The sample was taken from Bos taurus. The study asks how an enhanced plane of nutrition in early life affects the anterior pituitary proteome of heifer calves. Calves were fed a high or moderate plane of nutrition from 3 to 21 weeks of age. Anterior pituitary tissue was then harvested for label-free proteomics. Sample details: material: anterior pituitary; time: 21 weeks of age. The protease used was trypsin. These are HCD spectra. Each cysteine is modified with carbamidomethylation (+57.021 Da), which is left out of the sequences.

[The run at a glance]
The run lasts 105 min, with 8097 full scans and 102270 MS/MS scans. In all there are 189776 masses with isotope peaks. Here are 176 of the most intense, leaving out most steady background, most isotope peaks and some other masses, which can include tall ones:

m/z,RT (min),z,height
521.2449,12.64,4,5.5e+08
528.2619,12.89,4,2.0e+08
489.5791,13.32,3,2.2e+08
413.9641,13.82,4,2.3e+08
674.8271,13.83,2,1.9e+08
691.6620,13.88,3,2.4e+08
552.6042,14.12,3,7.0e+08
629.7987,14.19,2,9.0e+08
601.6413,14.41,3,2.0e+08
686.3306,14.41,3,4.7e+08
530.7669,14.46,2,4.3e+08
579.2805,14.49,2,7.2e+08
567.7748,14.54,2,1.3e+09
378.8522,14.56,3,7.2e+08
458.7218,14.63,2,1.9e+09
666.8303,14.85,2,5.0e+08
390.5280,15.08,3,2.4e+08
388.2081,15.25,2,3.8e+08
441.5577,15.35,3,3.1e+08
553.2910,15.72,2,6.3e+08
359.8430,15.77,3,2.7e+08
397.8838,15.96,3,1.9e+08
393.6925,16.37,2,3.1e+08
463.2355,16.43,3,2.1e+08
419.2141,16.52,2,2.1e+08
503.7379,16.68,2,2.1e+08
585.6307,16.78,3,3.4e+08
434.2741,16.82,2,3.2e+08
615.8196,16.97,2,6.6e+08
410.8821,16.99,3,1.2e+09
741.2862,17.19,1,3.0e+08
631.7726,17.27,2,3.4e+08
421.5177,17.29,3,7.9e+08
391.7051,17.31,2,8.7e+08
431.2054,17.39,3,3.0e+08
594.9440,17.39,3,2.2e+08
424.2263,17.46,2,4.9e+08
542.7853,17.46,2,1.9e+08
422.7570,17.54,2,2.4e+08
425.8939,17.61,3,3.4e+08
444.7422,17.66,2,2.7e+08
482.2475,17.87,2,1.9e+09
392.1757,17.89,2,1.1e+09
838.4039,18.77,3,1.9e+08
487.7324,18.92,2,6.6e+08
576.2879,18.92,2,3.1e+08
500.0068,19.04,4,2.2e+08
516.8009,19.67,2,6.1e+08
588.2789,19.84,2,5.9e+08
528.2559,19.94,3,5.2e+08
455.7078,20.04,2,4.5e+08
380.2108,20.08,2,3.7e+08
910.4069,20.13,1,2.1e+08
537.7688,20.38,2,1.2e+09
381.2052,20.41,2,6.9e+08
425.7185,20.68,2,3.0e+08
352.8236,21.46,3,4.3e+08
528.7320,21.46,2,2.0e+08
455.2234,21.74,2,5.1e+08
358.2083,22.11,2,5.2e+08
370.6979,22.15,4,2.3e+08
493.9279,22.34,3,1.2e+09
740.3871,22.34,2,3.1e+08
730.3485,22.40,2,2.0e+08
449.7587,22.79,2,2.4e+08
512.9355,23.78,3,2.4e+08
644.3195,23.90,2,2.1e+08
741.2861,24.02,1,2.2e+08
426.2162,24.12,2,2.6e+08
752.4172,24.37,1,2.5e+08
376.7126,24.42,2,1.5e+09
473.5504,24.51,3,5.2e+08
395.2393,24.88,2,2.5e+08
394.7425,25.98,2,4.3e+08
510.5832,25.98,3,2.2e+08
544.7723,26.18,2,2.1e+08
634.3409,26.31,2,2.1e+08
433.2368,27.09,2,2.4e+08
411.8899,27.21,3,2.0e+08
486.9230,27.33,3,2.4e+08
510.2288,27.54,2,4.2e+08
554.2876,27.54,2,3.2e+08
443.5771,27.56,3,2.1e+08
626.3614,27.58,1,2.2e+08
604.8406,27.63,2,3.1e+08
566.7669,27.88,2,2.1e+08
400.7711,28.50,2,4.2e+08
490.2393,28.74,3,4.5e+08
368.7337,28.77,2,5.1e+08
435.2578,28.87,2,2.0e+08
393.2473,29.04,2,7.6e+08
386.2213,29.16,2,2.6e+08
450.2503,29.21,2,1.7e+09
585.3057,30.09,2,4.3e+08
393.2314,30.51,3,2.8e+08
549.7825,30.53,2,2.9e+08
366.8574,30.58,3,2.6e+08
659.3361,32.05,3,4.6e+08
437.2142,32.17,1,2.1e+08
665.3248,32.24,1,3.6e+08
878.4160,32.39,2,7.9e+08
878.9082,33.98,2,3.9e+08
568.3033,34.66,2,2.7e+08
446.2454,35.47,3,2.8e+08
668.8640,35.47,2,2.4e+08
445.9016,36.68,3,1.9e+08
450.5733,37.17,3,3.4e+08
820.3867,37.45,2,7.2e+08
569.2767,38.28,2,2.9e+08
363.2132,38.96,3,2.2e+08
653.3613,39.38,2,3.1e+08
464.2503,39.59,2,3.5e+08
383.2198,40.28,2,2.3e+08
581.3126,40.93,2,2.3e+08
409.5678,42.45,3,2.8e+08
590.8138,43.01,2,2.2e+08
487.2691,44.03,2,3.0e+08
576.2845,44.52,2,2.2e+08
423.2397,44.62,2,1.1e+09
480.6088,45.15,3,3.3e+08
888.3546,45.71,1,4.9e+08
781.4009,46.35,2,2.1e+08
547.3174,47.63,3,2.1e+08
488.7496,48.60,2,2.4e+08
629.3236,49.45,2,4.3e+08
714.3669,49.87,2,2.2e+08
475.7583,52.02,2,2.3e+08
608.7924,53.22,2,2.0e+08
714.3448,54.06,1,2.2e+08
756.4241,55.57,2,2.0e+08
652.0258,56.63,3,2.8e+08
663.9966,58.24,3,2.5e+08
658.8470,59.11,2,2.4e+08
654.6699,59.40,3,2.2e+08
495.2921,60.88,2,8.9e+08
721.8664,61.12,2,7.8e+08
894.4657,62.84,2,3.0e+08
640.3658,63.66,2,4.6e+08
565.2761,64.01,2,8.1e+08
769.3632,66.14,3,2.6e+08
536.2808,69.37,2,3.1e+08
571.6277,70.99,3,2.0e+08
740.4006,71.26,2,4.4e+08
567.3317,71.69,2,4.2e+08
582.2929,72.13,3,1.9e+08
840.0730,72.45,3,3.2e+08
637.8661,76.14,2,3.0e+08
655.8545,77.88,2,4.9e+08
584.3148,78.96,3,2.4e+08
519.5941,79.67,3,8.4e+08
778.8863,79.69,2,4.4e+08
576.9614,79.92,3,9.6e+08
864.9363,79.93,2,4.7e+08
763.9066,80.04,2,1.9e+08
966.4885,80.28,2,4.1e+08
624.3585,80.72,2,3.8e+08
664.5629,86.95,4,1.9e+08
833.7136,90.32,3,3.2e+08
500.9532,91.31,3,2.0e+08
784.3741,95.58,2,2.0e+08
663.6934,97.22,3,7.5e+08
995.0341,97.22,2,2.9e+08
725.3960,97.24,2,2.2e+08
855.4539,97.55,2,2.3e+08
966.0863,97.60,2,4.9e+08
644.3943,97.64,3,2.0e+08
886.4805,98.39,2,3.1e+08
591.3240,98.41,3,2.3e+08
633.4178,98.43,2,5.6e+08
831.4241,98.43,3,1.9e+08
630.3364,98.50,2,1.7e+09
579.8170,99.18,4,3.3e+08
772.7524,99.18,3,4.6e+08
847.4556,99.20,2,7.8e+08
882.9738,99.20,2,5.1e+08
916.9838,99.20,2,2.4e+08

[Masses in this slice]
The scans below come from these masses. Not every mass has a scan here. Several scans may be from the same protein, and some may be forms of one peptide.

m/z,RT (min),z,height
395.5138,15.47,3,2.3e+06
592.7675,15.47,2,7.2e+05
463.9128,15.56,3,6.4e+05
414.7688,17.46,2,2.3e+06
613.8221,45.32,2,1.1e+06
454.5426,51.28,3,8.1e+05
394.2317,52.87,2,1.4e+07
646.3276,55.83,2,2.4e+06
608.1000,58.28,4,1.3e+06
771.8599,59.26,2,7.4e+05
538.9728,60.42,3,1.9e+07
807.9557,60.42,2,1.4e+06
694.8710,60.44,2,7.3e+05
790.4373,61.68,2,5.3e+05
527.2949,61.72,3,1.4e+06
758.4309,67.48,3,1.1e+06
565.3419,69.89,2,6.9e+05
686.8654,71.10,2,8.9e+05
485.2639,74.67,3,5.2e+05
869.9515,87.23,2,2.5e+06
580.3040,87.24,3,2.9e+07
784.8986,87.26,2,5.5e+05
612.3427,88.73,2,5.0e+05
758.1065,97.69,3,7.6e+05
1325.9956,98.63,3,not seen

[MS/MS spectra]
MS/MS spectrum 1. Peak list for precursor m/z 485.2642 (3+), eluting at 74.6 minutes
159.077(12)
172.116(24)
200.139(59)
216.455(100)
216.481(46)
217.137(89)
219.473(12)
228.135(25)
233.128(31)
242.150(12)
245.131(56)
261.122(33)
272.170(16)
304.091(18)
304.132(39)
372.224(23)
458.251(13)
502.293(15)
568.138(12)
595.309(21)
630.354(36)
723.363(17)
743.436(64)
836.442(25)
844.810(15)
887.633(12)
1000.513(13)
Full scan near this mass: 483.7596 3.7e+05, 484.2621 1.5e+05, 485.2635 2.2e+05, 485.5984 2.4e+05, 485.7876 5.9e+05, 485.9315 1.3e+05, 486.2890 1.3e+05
Matches:
1) MLIPYIQHWPR: 99%
Marked peaks: {"272.170": "y2", "458.251": "y3", "595.309": "y4", "723.363": "y5", "836.442": "y6", "245.131": "b2", "217.137": "a2"}

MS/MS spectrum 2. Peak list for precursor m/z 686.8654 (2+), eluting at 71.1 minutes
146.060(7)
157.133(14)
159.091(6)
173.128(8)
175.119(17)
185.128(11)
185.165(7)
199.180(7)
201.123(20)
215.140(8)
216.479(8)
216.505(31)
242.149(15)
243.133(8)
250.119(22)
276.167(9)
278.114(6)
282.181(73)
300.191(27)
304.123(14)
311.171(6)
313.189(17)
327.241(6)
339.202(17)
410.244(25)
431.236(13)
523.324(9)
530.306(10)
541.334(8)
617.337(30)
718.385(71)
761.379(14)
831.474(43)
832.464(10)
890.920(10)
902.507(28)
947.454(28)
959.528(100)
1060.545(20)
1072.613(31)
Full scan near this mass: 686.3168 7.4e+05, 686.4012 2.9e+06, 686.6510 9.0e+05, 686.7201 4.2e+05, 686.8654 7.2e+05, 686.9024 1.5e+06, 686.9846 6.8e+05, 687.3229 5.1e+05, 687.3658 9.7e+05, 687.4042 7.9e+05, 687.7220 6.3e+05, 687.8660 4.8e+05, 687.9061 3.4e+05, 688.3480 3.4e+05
Matches:
1) ALQLWNEIETR: 99%
Marked peaks: {"175.119": "y1", "276.167": "y2", "761.379": "y6", "947.454": "y7", "1060.545": "y8", "185.128": "b2", "313.189": "b3", "157.133": "a2", "159.091": "immonium W"}

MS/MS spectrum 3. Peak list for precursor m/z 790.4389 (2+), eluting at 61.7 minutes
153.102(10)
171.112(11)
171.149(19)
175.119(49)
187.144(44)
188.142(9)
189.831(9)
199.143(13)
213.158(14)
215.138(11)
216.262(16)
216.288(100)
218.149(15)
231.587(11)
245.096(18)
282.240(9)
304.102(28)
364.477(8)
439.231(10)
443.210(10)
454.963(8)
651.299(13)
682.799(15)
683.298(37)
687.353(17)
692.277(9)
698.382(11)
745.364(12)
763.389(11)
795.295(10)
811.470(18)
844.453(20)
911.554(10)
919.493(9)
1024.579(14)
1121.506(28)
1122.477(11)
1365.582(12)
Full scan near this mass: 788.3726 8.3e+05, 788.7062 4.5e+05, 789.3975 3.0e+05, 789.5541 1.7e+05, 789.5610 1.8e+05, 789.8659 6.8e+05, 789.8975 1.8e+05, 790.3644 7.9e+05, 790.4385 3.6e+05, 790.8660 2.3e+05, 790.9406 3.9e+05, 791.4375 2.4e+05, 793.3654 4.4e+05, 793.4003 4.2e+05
Matches:
1) VVDELNVLHTELAK: 90%
Marked peaks: {"218.149": "y2", "698.382": "y6", "811.470": "y7", "1024.579": "y9", "199.143": "b2", "443.210": "b4", "171.149": "a2"}

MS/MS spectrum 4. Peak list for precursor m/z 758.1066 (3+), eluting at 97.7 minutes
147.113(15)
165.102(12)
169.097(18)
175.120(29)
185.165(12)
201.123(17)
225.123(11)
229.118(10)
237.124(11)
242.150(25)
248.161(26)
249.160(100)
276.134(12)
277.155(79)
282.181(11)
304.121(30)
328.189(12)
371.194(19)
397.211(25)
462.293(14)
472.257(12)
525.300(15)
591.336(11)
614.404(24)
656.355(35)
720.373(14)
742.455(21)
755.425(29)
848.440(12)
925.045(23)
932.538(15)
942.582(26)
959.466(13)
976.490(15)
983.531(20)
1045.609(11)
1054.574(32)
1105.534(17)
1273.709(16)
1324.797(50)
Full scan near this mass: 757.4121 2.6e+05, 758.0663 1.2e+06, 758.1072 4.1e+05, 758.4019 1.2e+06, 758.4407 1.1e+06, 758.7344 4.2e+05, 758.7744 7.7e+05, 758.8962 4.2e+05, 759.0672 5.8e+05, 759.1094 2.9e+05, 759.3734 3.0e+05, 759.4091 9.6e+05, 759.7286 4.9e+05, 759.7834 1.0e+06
Matches:
1) YIFPALDKPSVVSLQNLIVR: 90%
Marked peaks: {"175.120": "y1", "614.404": "y5", "742.455": "y6", "942.582": "y8", "1324.797": "y12", "925.045": "y17++", "277.155": "b2", "249.160": "a2", "282.181": "internal PAL", "397.211": "internal PALD", "525.300": "internal PALDK"}

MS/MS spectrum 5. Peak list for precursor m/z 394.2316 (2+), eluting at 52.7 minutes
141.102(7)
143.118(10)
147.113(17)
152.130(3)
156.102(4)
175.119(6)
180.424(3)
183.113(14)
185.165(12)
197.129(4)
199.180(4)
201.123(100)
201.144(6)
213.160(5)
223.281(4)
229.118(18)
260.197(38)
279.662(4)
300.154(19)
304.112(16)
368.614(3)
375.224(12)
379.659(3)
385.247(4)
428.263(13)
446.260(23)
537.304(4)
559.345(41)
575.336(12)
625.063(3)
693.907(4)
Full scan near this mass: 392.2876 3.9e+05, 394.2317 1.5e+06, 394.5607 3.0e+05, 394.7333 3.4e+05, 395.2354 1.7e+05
Matches:
1) DLIADLK: 80%
Marked peaks: {"147.113": "y1", "260.197": "y2", "375.224": "y3", "446.260": "y4", "559.345": "y5", "229.118": "b2", "201.123": "a2", "300.154": "internal IAD"}

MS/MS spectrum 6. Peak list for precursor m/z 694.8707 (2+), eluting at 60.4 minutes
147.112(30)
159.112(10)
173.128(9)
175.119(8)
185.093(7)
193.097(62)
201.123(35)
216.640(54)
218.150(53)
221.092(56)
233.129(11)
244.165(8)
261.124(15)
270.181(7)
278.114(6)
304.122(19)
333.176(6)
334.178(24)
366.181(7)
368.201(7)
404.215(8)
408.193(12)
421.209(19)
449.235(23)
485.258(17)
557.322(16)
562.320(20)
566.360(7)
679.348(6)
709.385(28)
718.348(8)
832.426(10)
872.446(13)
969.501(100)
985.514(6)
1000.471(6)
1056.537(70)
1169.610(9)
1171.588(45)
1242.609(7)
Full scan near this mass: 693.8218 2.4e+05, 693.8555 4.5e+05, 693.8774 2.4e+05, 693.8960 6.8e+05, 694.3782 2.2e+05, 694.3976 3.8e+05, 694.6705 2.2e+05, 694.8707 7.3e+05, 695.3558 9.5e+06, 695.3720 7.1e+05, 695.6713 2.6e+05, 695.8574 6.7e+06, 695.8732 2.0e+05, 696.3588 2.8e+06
Matches:
1) VGLMRPPAYADAK: 99%
Marked peaks: {"147.112": "y1", "218.150": "y2", "333.176": "y3", "404.215": "y4", "832.426": "y8", "270.181": "b3", "557.322": "b5", "985.514": "b9", "1171.588": "b11", "1242.609": "b12", "201.123": "y2-NH3", "718.348": "y7-NH3", "408.193": "y8-NH3++"}

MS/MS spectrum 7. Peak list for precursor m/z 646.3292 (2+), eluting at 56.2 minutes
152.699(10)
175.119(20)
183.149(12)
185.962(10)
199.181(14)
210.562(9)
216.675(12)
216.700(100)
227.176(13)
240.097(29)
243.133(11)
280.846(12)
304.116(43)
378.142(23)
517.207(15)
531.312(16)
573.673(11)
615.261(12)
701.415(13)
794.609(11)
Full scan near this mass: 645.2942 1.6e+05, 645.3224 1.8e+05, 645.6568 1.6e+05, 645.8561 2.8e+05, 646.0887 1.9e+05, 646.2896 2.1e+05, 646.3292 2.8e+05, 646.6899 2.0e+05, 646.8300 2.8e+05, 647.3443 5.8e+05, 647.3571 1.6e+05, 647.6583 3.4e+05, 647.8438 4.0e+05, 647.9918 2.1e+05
Matches: unidentified

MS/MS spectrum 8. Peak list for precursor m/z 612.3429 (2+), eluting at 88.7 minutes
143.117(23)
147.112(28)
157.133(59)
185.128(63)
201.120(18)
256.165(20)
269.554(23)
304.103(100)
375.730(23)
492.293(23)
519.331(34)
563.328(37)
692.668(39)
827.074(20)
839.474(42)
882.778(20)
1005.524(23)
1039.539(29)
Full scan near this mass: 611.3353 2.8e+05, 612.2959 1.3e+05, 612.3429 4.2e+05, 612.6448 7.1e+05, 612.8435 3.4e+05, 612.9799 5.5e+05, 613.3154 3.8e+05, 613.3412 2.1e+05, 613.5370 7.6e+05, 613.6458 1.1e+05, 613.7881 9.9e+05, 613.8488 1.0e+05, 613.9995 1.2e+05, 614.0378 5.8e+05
Matches:
1) ALAEYLAVFAR: 99%
Marked peaks: {"492.293": "y4", "563.328": "y5", "839.474": "y7", "185.128": "b2", "256.165": "b3", "157.133": "a2"}

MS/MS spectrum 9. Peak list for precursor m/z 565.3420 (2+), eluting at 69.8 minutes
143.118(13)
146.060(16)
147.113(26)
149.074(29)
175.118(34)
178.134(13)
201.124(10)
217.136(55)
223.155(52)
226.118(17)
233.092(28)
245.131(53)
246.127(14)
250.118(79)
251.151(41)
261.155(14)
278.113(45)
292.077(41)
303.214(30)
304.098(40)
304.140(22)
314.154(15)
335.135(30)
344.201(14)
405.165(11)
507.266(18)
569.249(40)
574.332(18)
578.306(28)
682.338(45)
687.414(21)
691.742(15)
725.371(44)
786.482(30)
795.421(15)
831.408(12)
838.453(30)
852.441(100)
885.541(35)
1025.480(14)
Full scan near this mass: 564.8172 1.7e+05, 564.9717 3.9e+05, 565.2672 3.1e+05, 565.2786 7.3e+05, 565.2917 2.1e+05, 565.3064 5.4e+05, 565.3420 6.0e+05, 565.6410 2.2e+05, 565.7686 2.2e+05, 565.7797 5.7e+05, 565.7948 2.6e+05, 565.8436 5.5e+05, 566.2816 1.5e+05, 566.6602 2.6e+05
Matches:
1) MLVVLLQGTR: 99%
Marked peaks: {"175.118": "y1", "574.332": "y5", "687.414": "y6", "786.482": "y7", "885.541": "y8", "245.131": "b2", "344.201": "b3", "217.136": "a2"}
Looks chimeric with: MCLFAGFQR (2+, m/z 565.27): b2 292.077, b3 405.165, y4 507.266, y5 578.306, y6 725.371, y7 838.453

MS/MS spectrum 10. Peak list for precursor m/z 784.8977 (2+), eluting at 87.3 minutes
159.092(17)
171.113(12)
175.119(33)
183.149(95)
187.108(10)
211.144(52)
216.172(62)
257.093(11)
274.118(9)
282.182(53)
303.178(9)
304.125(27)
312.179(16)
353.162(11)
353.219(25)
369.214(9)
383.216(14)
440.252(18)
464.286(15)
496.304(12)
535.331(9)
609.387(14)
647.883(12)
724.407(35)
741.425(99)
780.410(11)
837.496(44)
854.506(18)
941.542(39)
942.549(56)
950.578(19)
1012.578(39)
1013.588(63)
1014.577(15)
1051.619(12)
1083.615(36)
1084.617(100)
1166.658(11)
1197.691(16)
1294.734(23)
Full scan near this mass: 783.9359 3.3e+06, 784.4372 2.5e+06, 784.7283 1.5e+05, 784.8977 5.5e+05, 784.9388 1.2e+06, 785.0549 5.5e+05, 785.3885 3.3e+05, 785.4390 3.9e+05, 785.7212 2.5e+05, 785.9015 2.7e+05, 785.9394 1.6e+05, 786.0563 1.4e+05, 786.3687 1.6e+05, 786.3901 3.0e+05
Matches:
1) GTDEDTIIDIIAHR: 99%
Marked peaks: {"175.119": "y1", "312.179": "y2", "383.216": "y3", "496.304": "y4", "609.387": "y5", "724.407": "y6", "837.496": "y7", "950.578": "y8", "1051.619": "y9", "1166.658": "y10"}

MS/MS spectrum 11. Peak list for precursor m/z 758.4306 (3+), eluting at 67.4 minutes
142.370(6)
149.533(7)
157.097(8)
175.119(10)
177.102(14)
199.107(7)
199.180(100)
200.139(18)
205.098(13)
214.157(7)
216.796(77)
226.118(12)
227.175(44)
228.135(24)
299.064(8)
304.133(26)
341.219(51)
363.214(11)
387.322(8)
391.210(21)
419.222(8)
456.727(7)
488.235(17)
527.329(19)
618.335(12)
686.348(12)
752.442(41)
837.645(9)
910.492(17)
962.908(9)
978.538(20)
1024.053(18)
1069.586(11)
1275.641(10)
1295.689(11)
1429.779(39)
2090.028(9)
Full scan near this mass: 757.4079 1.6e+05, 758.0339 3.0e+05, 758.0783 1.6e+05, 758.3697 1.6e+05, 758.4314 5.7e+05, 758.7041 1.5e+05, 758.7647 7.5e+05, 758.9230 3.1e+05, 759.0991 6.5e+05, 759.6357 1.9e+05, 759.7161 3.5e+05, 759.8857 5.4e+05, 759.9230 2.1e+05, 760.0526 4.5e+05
Matches:
1) IINLGPVHPGPLSPEPQPVGVR: 90%
Marked peaks: {"175.119": "y1", "527.329": "y5", "752.442": "y7", "978.538": "y9", "1429.779": "y14", "910.492": "y18++", "1024.053": "y20++", "227.175": "b2", "341.219": "b3", "199.180": "a2", "157.097": "internal VG", "200.139": "internal IN-CO", "226.118": "internal PQ", "228.135": "internal IN", "391.210": "internal GPVH"}

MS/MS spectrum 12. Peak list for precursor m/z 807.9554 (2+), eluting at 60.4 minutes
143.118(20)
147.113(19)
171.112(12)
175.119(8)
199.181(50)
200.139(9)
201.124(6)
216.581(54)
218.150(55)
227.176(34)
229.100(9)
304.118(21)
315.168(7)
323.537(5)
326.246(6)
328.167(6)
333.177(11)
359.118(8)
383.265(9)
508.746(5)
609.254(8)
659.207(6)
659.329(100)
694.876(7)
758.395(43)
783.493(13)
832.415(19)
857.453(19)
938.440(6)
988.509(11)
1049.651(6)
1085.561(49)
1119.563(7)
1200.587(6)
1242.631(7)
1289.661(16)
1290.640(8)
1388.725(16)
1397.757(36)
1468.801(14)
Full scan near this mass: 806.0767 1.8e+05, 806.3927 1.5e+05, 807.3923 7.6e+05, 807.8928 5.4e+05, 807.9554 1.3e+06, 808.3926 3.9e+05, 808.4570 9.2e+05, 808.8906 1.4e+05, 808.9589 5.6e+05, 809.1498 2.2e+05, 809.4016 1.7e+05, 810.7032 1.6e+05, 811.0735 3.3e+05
Relative to scan 6, this peptide measures about 226.17 Da heavier. The two peak together, so the shorter may have broken off the longer in the ion source. Shared peaks include scan 6's y1, y2, y3 and y8. Shifted by that mass: that scan's b5 to 783.493 (b7 here), b11 to 1397.757 (b13 here), b12 to 1468.801 (b14 here).
Matches:
1) LIVGLMRPPAYADAK: 99%
Marked peaks: {"147.113": "y1", "218.150": "y2", "333.177": "y3", "832.415": "y8", "988.509": "y9", "1119.563": "y10", "1289.661": "y12", "1388.725": "y13", "694.876": "y13++", "227.176": "b2", "326.246": "b3", "383.265": "b4", "783.493": "b7", "1397.757": "b13", "1468.801": "b14", "200.139": "y2-H2O", "201.124": "y2-NH3", "315.168": "y3-H2O", "199.181": "a2", "143.118": "internal GL-CO", "171.112": "internal GL"}

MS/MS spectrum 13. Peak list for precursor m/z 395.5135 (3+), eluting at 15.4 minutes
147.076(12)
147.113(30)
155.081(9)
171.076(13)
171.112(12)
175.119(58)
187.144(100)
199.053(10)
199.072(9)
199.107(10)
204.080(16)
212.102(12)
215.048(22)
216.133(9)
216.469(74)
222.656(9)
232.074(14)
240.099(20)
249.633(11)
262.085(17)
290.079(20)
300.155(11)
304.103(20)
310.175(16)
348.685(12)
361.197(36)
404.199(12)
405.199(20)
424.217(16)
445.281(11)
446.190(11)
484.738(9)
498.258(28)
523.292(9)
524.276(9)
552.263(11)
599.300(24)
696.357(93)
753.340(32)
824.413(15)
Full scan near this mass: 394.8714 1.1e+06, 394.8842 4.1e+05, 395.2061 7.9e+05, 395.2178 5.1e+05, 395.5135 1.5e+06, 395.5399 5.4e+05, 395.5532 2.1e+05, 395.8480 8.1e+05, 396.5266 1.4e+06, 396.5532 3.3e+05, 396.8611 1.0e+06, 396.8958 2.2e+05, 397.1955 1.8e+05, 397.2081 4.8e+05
Matches:
1) ACEQPTHWR: 99%
Marked peaks: {"175.119": "y1", "361.197": "y2", "498.258": "y3", "249.633": "y3++", "599.300": "y4", "300.155": "y4++", "696.357": "y5", "348.685": "y5++", "824.413": "y6", "232.074": "b2", "404.199": "y6-NH3++", "204.080": "a2"}

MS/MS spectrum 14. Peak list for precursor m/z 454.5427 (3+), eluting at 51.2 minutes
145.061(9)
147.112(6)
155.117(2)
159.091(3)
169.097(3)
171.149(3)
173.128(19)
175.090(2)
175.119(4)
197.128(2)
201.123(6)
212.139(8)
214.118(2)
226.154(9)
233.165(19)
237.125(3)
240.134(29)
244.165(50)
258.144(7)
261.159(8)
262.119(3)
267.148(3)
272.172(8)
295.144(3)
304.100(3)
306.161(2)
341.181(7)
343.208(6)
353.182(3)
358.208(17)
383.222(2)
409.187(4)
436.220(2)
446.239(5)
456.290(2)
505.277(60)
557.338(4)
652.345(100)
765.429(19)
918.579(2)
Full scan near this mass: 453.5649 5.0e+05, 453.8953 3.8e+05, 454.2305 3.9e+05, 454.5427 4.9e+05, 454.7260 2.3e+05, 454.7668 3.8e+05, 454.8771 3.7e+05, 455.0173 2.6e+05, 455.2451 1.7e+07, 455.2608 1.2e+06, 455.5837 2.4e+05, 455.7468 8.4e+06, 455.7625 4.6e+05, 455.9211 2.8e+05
Matches:
1) MWGVAEFHCPK: 90%
Marked peaks: {"147.112": "y1", "244.165": "y2", "409.187": "y6++", "226.154": "y2-H2O", "159.091": "immonium W"}
Looks chimeric with: GSLFFNPK (2+, m/z 455.24): b2 145.061, b3 258.144, y3 358.208, y4 505.277, y5 652.345, y6 765.429

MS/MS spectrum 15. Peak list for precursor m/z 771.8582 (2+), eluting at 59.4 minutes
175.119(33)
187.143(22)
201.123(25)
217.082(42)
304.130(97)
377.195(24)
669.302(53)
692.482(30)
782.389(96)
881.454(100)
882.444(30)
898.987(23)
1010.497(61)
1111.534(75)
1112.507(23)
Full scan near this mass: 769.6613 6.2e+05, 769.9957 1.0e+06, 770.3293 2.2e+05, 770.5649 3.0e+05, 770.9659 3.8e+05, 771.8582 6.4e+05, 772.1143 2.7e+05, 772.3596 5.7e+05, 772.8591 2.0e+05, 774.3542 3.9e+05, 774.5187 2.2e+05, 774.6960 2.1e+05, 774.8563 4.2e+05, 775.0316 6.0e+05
Matches:
1) TDNTTEVIYEAMR: 99%
Marked peaks: {"175.119": "y1", "377.195": "y3", "669.302": "y5", "782.389": "y6", "881.454": "y7", "1010.497": "y8", "1111.534": "y9", "217.082": "b2"}

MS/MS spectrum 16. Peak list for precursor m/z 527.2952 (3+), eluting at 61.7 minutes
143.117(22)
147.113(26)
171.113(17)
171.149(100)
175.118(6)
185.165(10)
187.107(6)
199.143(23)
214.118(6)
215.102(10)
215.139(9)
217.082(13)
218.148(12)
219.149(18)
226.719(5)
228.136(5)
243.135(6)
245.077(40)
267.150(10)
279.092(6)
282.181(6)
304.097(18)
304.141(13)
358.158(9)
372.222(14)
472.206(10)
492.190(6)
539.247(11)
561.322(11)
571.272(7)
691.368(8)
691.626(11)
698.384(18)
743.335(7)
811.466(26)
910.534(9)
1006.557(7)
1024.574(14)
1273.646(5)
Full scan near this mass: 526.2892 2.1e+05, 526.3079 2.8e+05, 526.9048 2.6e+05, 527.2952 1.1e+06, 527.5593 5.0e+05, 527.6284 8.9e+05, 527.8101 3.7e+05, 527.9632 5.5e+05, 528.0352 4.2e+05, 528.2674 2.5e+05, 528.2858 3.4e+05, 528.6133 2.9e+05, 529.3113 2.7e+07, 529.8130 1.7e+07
The same neutral mass as scan 3, in a different charge state and at about the same time. Recurring here: that scan's b2, y2, y6, y7 and y9.
Matches:
1) VVDELNVLHTELAK: 99%
Marked peaks: {"147.113": "y1", "218.148": "y2", "561.322": "y5", "698.384": "y6", "811.466": "y7", "910.534": "y8", "1024.574": "y9", "691.368": "y12++", "199.143": "b2", "1006.557": "y9-H2O", "171.149": "a2", "187.107": "internal VD-CO", "214.118": "internal NV", "215.102": "internal VD", "215.139": "internal EL-CO", "217.082": "internal DE-CO", "228.136": "internal LN", "243.135": "internal EL", "245.077": "internal DE", "358.158": "internal DEL", "472.206": "internal DELN"}

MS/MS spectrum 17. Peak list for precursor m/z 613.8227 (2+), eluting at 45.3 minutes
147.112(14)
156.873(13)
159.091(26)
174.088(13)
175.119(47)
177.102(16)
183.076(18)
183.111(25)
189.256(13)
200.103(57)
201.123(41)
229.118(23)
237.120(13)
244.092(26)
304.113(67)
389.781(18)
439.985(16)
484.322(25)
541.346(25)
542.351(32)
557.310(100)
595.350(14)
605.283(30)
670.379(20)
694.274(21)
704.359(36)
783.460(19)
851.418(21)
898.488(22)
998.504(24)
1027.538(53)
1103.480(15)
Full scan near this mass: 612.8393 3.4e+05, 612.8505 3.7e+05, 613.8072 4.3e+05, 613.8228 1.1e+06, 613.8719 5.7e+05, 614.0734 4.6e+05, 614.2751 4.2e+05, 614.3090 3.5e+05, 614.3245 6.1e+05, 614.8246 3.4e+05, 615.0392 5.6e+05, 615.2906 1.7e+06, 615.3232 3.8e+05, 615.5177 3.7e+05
Matches:
1) AQEDLIPAVDR: 99%
Marked peaks: {"175.119": "y1", "557.310": "y5", "670.379": "y6", "783.460": "y7", "898.488": "y8", "1027.538": "y9", "200.103": "b2", "183.076": "b2-NH3"}

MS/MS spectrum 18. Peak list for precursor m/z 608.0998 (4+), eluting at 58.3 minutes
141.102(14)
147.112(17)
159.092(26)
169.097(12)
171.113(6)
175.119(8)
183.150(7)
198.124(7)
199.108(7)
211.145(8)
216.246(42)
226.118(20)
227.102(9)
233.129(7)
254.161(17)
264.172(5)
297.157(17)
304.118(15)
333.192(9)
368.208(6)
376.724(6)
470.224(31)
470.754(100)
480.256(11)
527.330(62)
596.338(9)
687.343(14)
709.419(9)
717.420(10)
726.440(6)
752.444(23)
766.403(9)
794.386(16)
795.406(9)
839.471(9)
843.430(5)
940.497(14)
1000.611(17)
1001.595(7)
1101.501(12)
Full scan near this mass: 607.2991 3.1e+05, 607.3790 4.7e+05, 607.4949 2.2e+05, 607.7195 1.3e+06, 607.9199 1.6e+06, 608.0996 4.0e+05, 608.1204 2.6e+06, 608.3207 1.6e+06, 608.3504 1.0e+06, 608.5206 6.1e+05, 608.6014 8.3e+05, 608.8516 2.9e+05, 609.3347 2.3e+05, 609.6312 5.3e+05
Compared with scan 11, the neutral mass is about 156.10 Da heavier. Shared peaks include scan 11's y1, y5 and y7.
Matches:
1) RIINLGPVHPGPLSPEPQPVGVR: 60%
Marked peaks: {"175.119": "y1", "527.330": "y5", "264.172": "y5++", "752.444": "y7", "376.724": "y7++", "1000.611": "b9", "726.440": "b14++", "839.471": "b16++", "368.208": "y7-NH3++", "717.420": "b14-H2O++"}

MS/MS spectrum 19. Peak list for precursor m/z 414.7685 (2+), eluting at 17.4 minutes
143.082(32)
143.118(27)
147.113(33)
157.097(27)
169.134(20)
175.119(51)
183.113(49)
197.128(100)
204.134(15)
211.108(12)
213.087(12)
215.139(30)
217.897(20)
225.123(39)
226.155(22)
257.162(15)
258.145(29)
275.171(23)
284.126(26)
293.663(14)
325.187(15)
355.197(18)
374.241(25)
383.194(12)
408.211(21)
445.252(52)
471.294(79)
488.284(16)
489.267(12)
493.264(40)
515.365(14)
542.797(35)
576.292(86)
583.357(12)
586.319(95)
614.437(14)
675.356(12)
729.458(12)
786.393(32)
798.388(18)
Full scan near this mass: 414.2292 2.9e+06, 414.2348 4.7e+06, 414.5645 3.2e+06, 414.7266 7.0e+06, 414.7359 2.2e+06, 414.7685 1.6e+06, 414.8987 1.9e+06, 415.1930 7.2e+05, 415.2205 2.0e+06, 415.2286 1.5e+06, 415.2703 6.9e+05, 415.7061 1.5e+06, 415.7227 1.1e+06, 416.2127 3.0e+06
Matches:
1) VKLNIGGK: 85%
Marked peaks: {"147.113": "y1", "204.134": "y2", "374.241": "y4", "488.284": "y5", "729.458": "y7"}

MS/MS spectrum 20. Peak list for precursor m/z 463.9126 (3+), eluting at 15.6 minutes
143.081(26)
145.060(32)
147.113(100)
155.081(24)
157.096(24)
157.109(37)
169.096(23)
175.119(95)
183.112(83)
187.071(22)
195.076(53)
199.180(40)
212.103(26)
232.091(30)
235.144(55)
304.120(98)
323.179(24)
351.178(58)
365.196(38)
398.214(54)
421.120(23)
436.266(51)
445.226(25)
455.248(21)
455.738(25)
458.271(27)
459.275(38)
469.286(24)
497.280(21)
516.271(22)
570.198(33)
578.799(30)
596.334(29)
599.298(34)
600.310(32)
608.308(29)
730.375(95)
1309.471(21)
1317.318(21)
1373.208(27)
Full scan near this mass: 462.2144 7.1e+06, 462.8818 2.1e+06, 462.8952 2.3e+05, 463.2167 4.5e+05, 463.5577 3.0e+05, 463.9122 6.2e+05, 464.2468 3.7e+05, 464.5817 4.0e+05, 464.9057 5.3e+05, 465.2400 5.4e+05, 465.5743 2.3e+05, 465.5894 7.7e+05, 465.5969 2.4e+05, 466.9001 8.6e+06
Matches: unknown

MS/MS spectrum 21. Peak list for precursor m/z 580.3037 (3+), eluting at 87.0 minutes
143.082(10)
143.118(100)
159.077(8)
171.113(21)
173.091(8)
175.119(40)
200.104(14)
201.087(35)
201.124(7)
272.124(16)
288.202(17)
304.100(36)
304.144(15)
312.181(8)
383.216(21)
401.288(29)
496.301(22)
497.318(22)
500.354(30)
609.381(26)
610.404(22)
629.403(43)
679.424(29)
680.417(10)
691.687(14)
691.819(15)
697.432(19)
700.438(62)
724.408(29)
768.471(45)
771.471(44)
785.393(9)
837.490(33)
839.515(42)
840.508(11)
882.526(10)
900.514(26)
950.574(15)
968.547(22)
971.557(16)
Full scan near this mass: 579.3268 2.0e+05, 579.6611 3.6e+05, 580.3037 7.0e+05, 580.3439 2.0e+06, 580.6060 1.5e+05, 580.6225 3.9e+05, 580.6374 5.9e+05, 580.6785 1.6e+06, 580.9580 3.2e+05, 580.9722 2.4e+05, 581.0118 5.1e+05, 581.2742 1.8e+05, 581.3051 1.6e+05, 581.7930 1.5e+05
Relative to scan 10, the neutral mass is about 170.11 Da heavier. The two peak together, so the shorter may have broken off the longer in the ion source. Shared peaks include that scan's y1, y2, y3, y4, y5, y6, y7 and y8.
Matches:
1) GLGTDEDTIIDIIAHR: 99%
Marked peaks: {"175.119": "y1", "312.181": "y2", "383.216": "y3", "496.301": "y4", "609.381": "y5", "724.408": "y6", "837.490": "y7", "950.574": "y8", "171.113": "b2", "143.118": "a2"}
Looks chimeric with: RQVLLSAAEAAEVILR (3+, m/z 580.34): y2 288.202, y3 401.288, b4 497.318, y4 500.354, b5 610.404, b6 697.432, y6 700.438, b7 768.471, y7 771.471, y8 900.514, b9 968.547, y9 971.557

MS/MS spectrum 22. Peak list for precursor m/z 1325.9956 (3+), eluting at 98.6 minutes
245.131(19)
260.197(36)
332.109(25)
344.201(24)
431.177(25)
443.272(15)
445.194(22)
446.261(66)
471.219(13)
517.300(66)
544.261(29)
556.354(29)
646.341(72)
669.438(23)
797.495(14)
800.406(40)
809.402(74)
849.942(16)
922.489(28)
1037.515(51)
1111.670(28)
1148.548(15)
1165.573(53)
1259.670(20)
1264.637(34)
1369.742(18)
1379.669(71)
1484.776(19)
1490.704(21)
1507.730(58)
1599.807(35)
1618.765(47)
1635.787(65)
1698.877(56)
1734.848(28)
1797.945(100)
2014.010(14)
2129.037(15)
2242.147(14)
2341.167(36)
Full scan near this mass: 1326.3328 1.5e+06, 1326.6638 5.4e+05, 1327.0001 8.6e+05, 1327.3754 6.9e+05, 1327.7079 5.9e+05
Matches:
1) MLVVLLQGTREEDDVVSEDLVQQDVQDLYEAGELK: 99%
Marked peaks: {"260.197": "y2", "446.261": "y4", "517.300": "y5", "646.341": "y6", "809.402": "y7", "922.489": "y8", "1037.515": "y9", "1165.573": "y10", "1264.637": "y11", "1379.669": "y12", "1507.730": "y13", "1635.787": "y14", "1734.848": "y15", "245.131": "b2", "344.201": "b3", "443.272": "b4", "556.354": "b5", "669.438": "b6", "797.495": "b7", "1111.670": "b10", "1369.742": "b12", "1484.776": "b13", "1599.807": "b14", "800.406": "b14++", "1698.877": "b15", "849.942": "b15++", "1797.945": "b16", "2014.010": "b18", "2129.037": "b19", "2242.147": "b20", "1148.548": "y10-NH3", "1490.704": "y13-NH3", "1618.765": "y14-NH3", "332.109": "internal SED", "431.177": "internal VSED", "445.194": "internal SEDL", "471.219": "internal VQQD"}

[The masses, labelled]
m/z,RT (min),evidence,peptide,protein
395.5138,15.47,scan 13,ACEQPTHWR,pofut2
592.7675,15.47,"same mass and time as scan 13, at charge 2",ACEQPTHWR,pofut2
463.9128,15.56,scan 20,not assigned,-
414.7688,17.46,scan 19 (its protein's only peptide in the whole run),VKLNIGGK,GSDME (rests on one peptide)
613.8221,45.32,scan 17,AQEDLIPAVDR,SHFL
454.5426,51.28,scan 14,MWGVAEFHCPK,SHFL
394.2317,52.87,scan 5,DLIADLK (uncertain),"ANXA6, if the peptide is right"
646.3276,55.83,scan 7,not assigned,-
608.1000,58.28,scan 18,RIINLGPVHPGPLSPEPQPVGVR (uncertain),"PIP4P1, if the peptide is right"
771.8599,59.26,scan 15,TDNTTEVIYEAMR,APPL2
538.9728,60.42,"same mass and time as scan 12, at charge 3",LIVGLMRPPAYADAK,ANXA6
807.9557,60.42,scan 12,LIVGLMRPPAYADAK,ANXA6
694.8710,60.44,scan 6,VGLMRPPAYADAK,ANXA6
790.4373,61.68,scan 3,VVDELNVLHTELAK,APPL2
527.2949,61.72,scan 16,VVDELNVLHTELAK,APPL2
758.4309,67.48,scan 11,IINLGPVHPGPLSPEPQPVGVR,PIP4P1
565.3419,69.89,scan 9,MLVVLLQGTR,ANXA6
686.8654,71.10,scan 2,ALQLWNEIETR,MOCS2
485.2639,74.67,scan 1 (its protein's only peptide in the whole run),MLIPYIQHWPR,COQ9 (rests on one peptide)
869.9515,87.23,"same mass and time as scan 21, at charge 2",GLGTDEDTIIDIIAHR,ANXA6
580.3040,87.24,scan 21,GLGTDEDTIIDIIAHR,ANXA6
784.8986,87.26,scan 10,GTDEDTIIDIIAHR,ANXA6
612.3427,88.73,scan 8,ALAEYLAVFAR,P3H4
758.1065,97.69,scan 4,YIFPALDKPSVVSLQNLIVR,ARHGEF2
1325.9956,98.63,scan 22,MLVVLLQGTREEDDVVSEDLVQQDVQDLYEAGELK,ANXA6

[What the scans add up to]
- Scans 3, 15 and 16: 2 peptides of DCC-interacting protein 13-beta (APPL2, Q1RMW4). These scans cover residues 92-105 and 504-516 of its 662 residues.
- Scans 6, 9, 10, 12, 21 and 22: 6 peptides of Annexin A6 (ANXA6, P79134). These scans cover residues 85-99, 157-191 and 378-393 of its 673 residues. Scan 5 may belong here too.
- Scans 14 and 17: 2 peptides of Shiftless antiviral inhibitor of ribosomal frameshifting protein homolog (SHFL, Q32L09). These scans cover residues 98-108 and 147-157 of its 290 residues.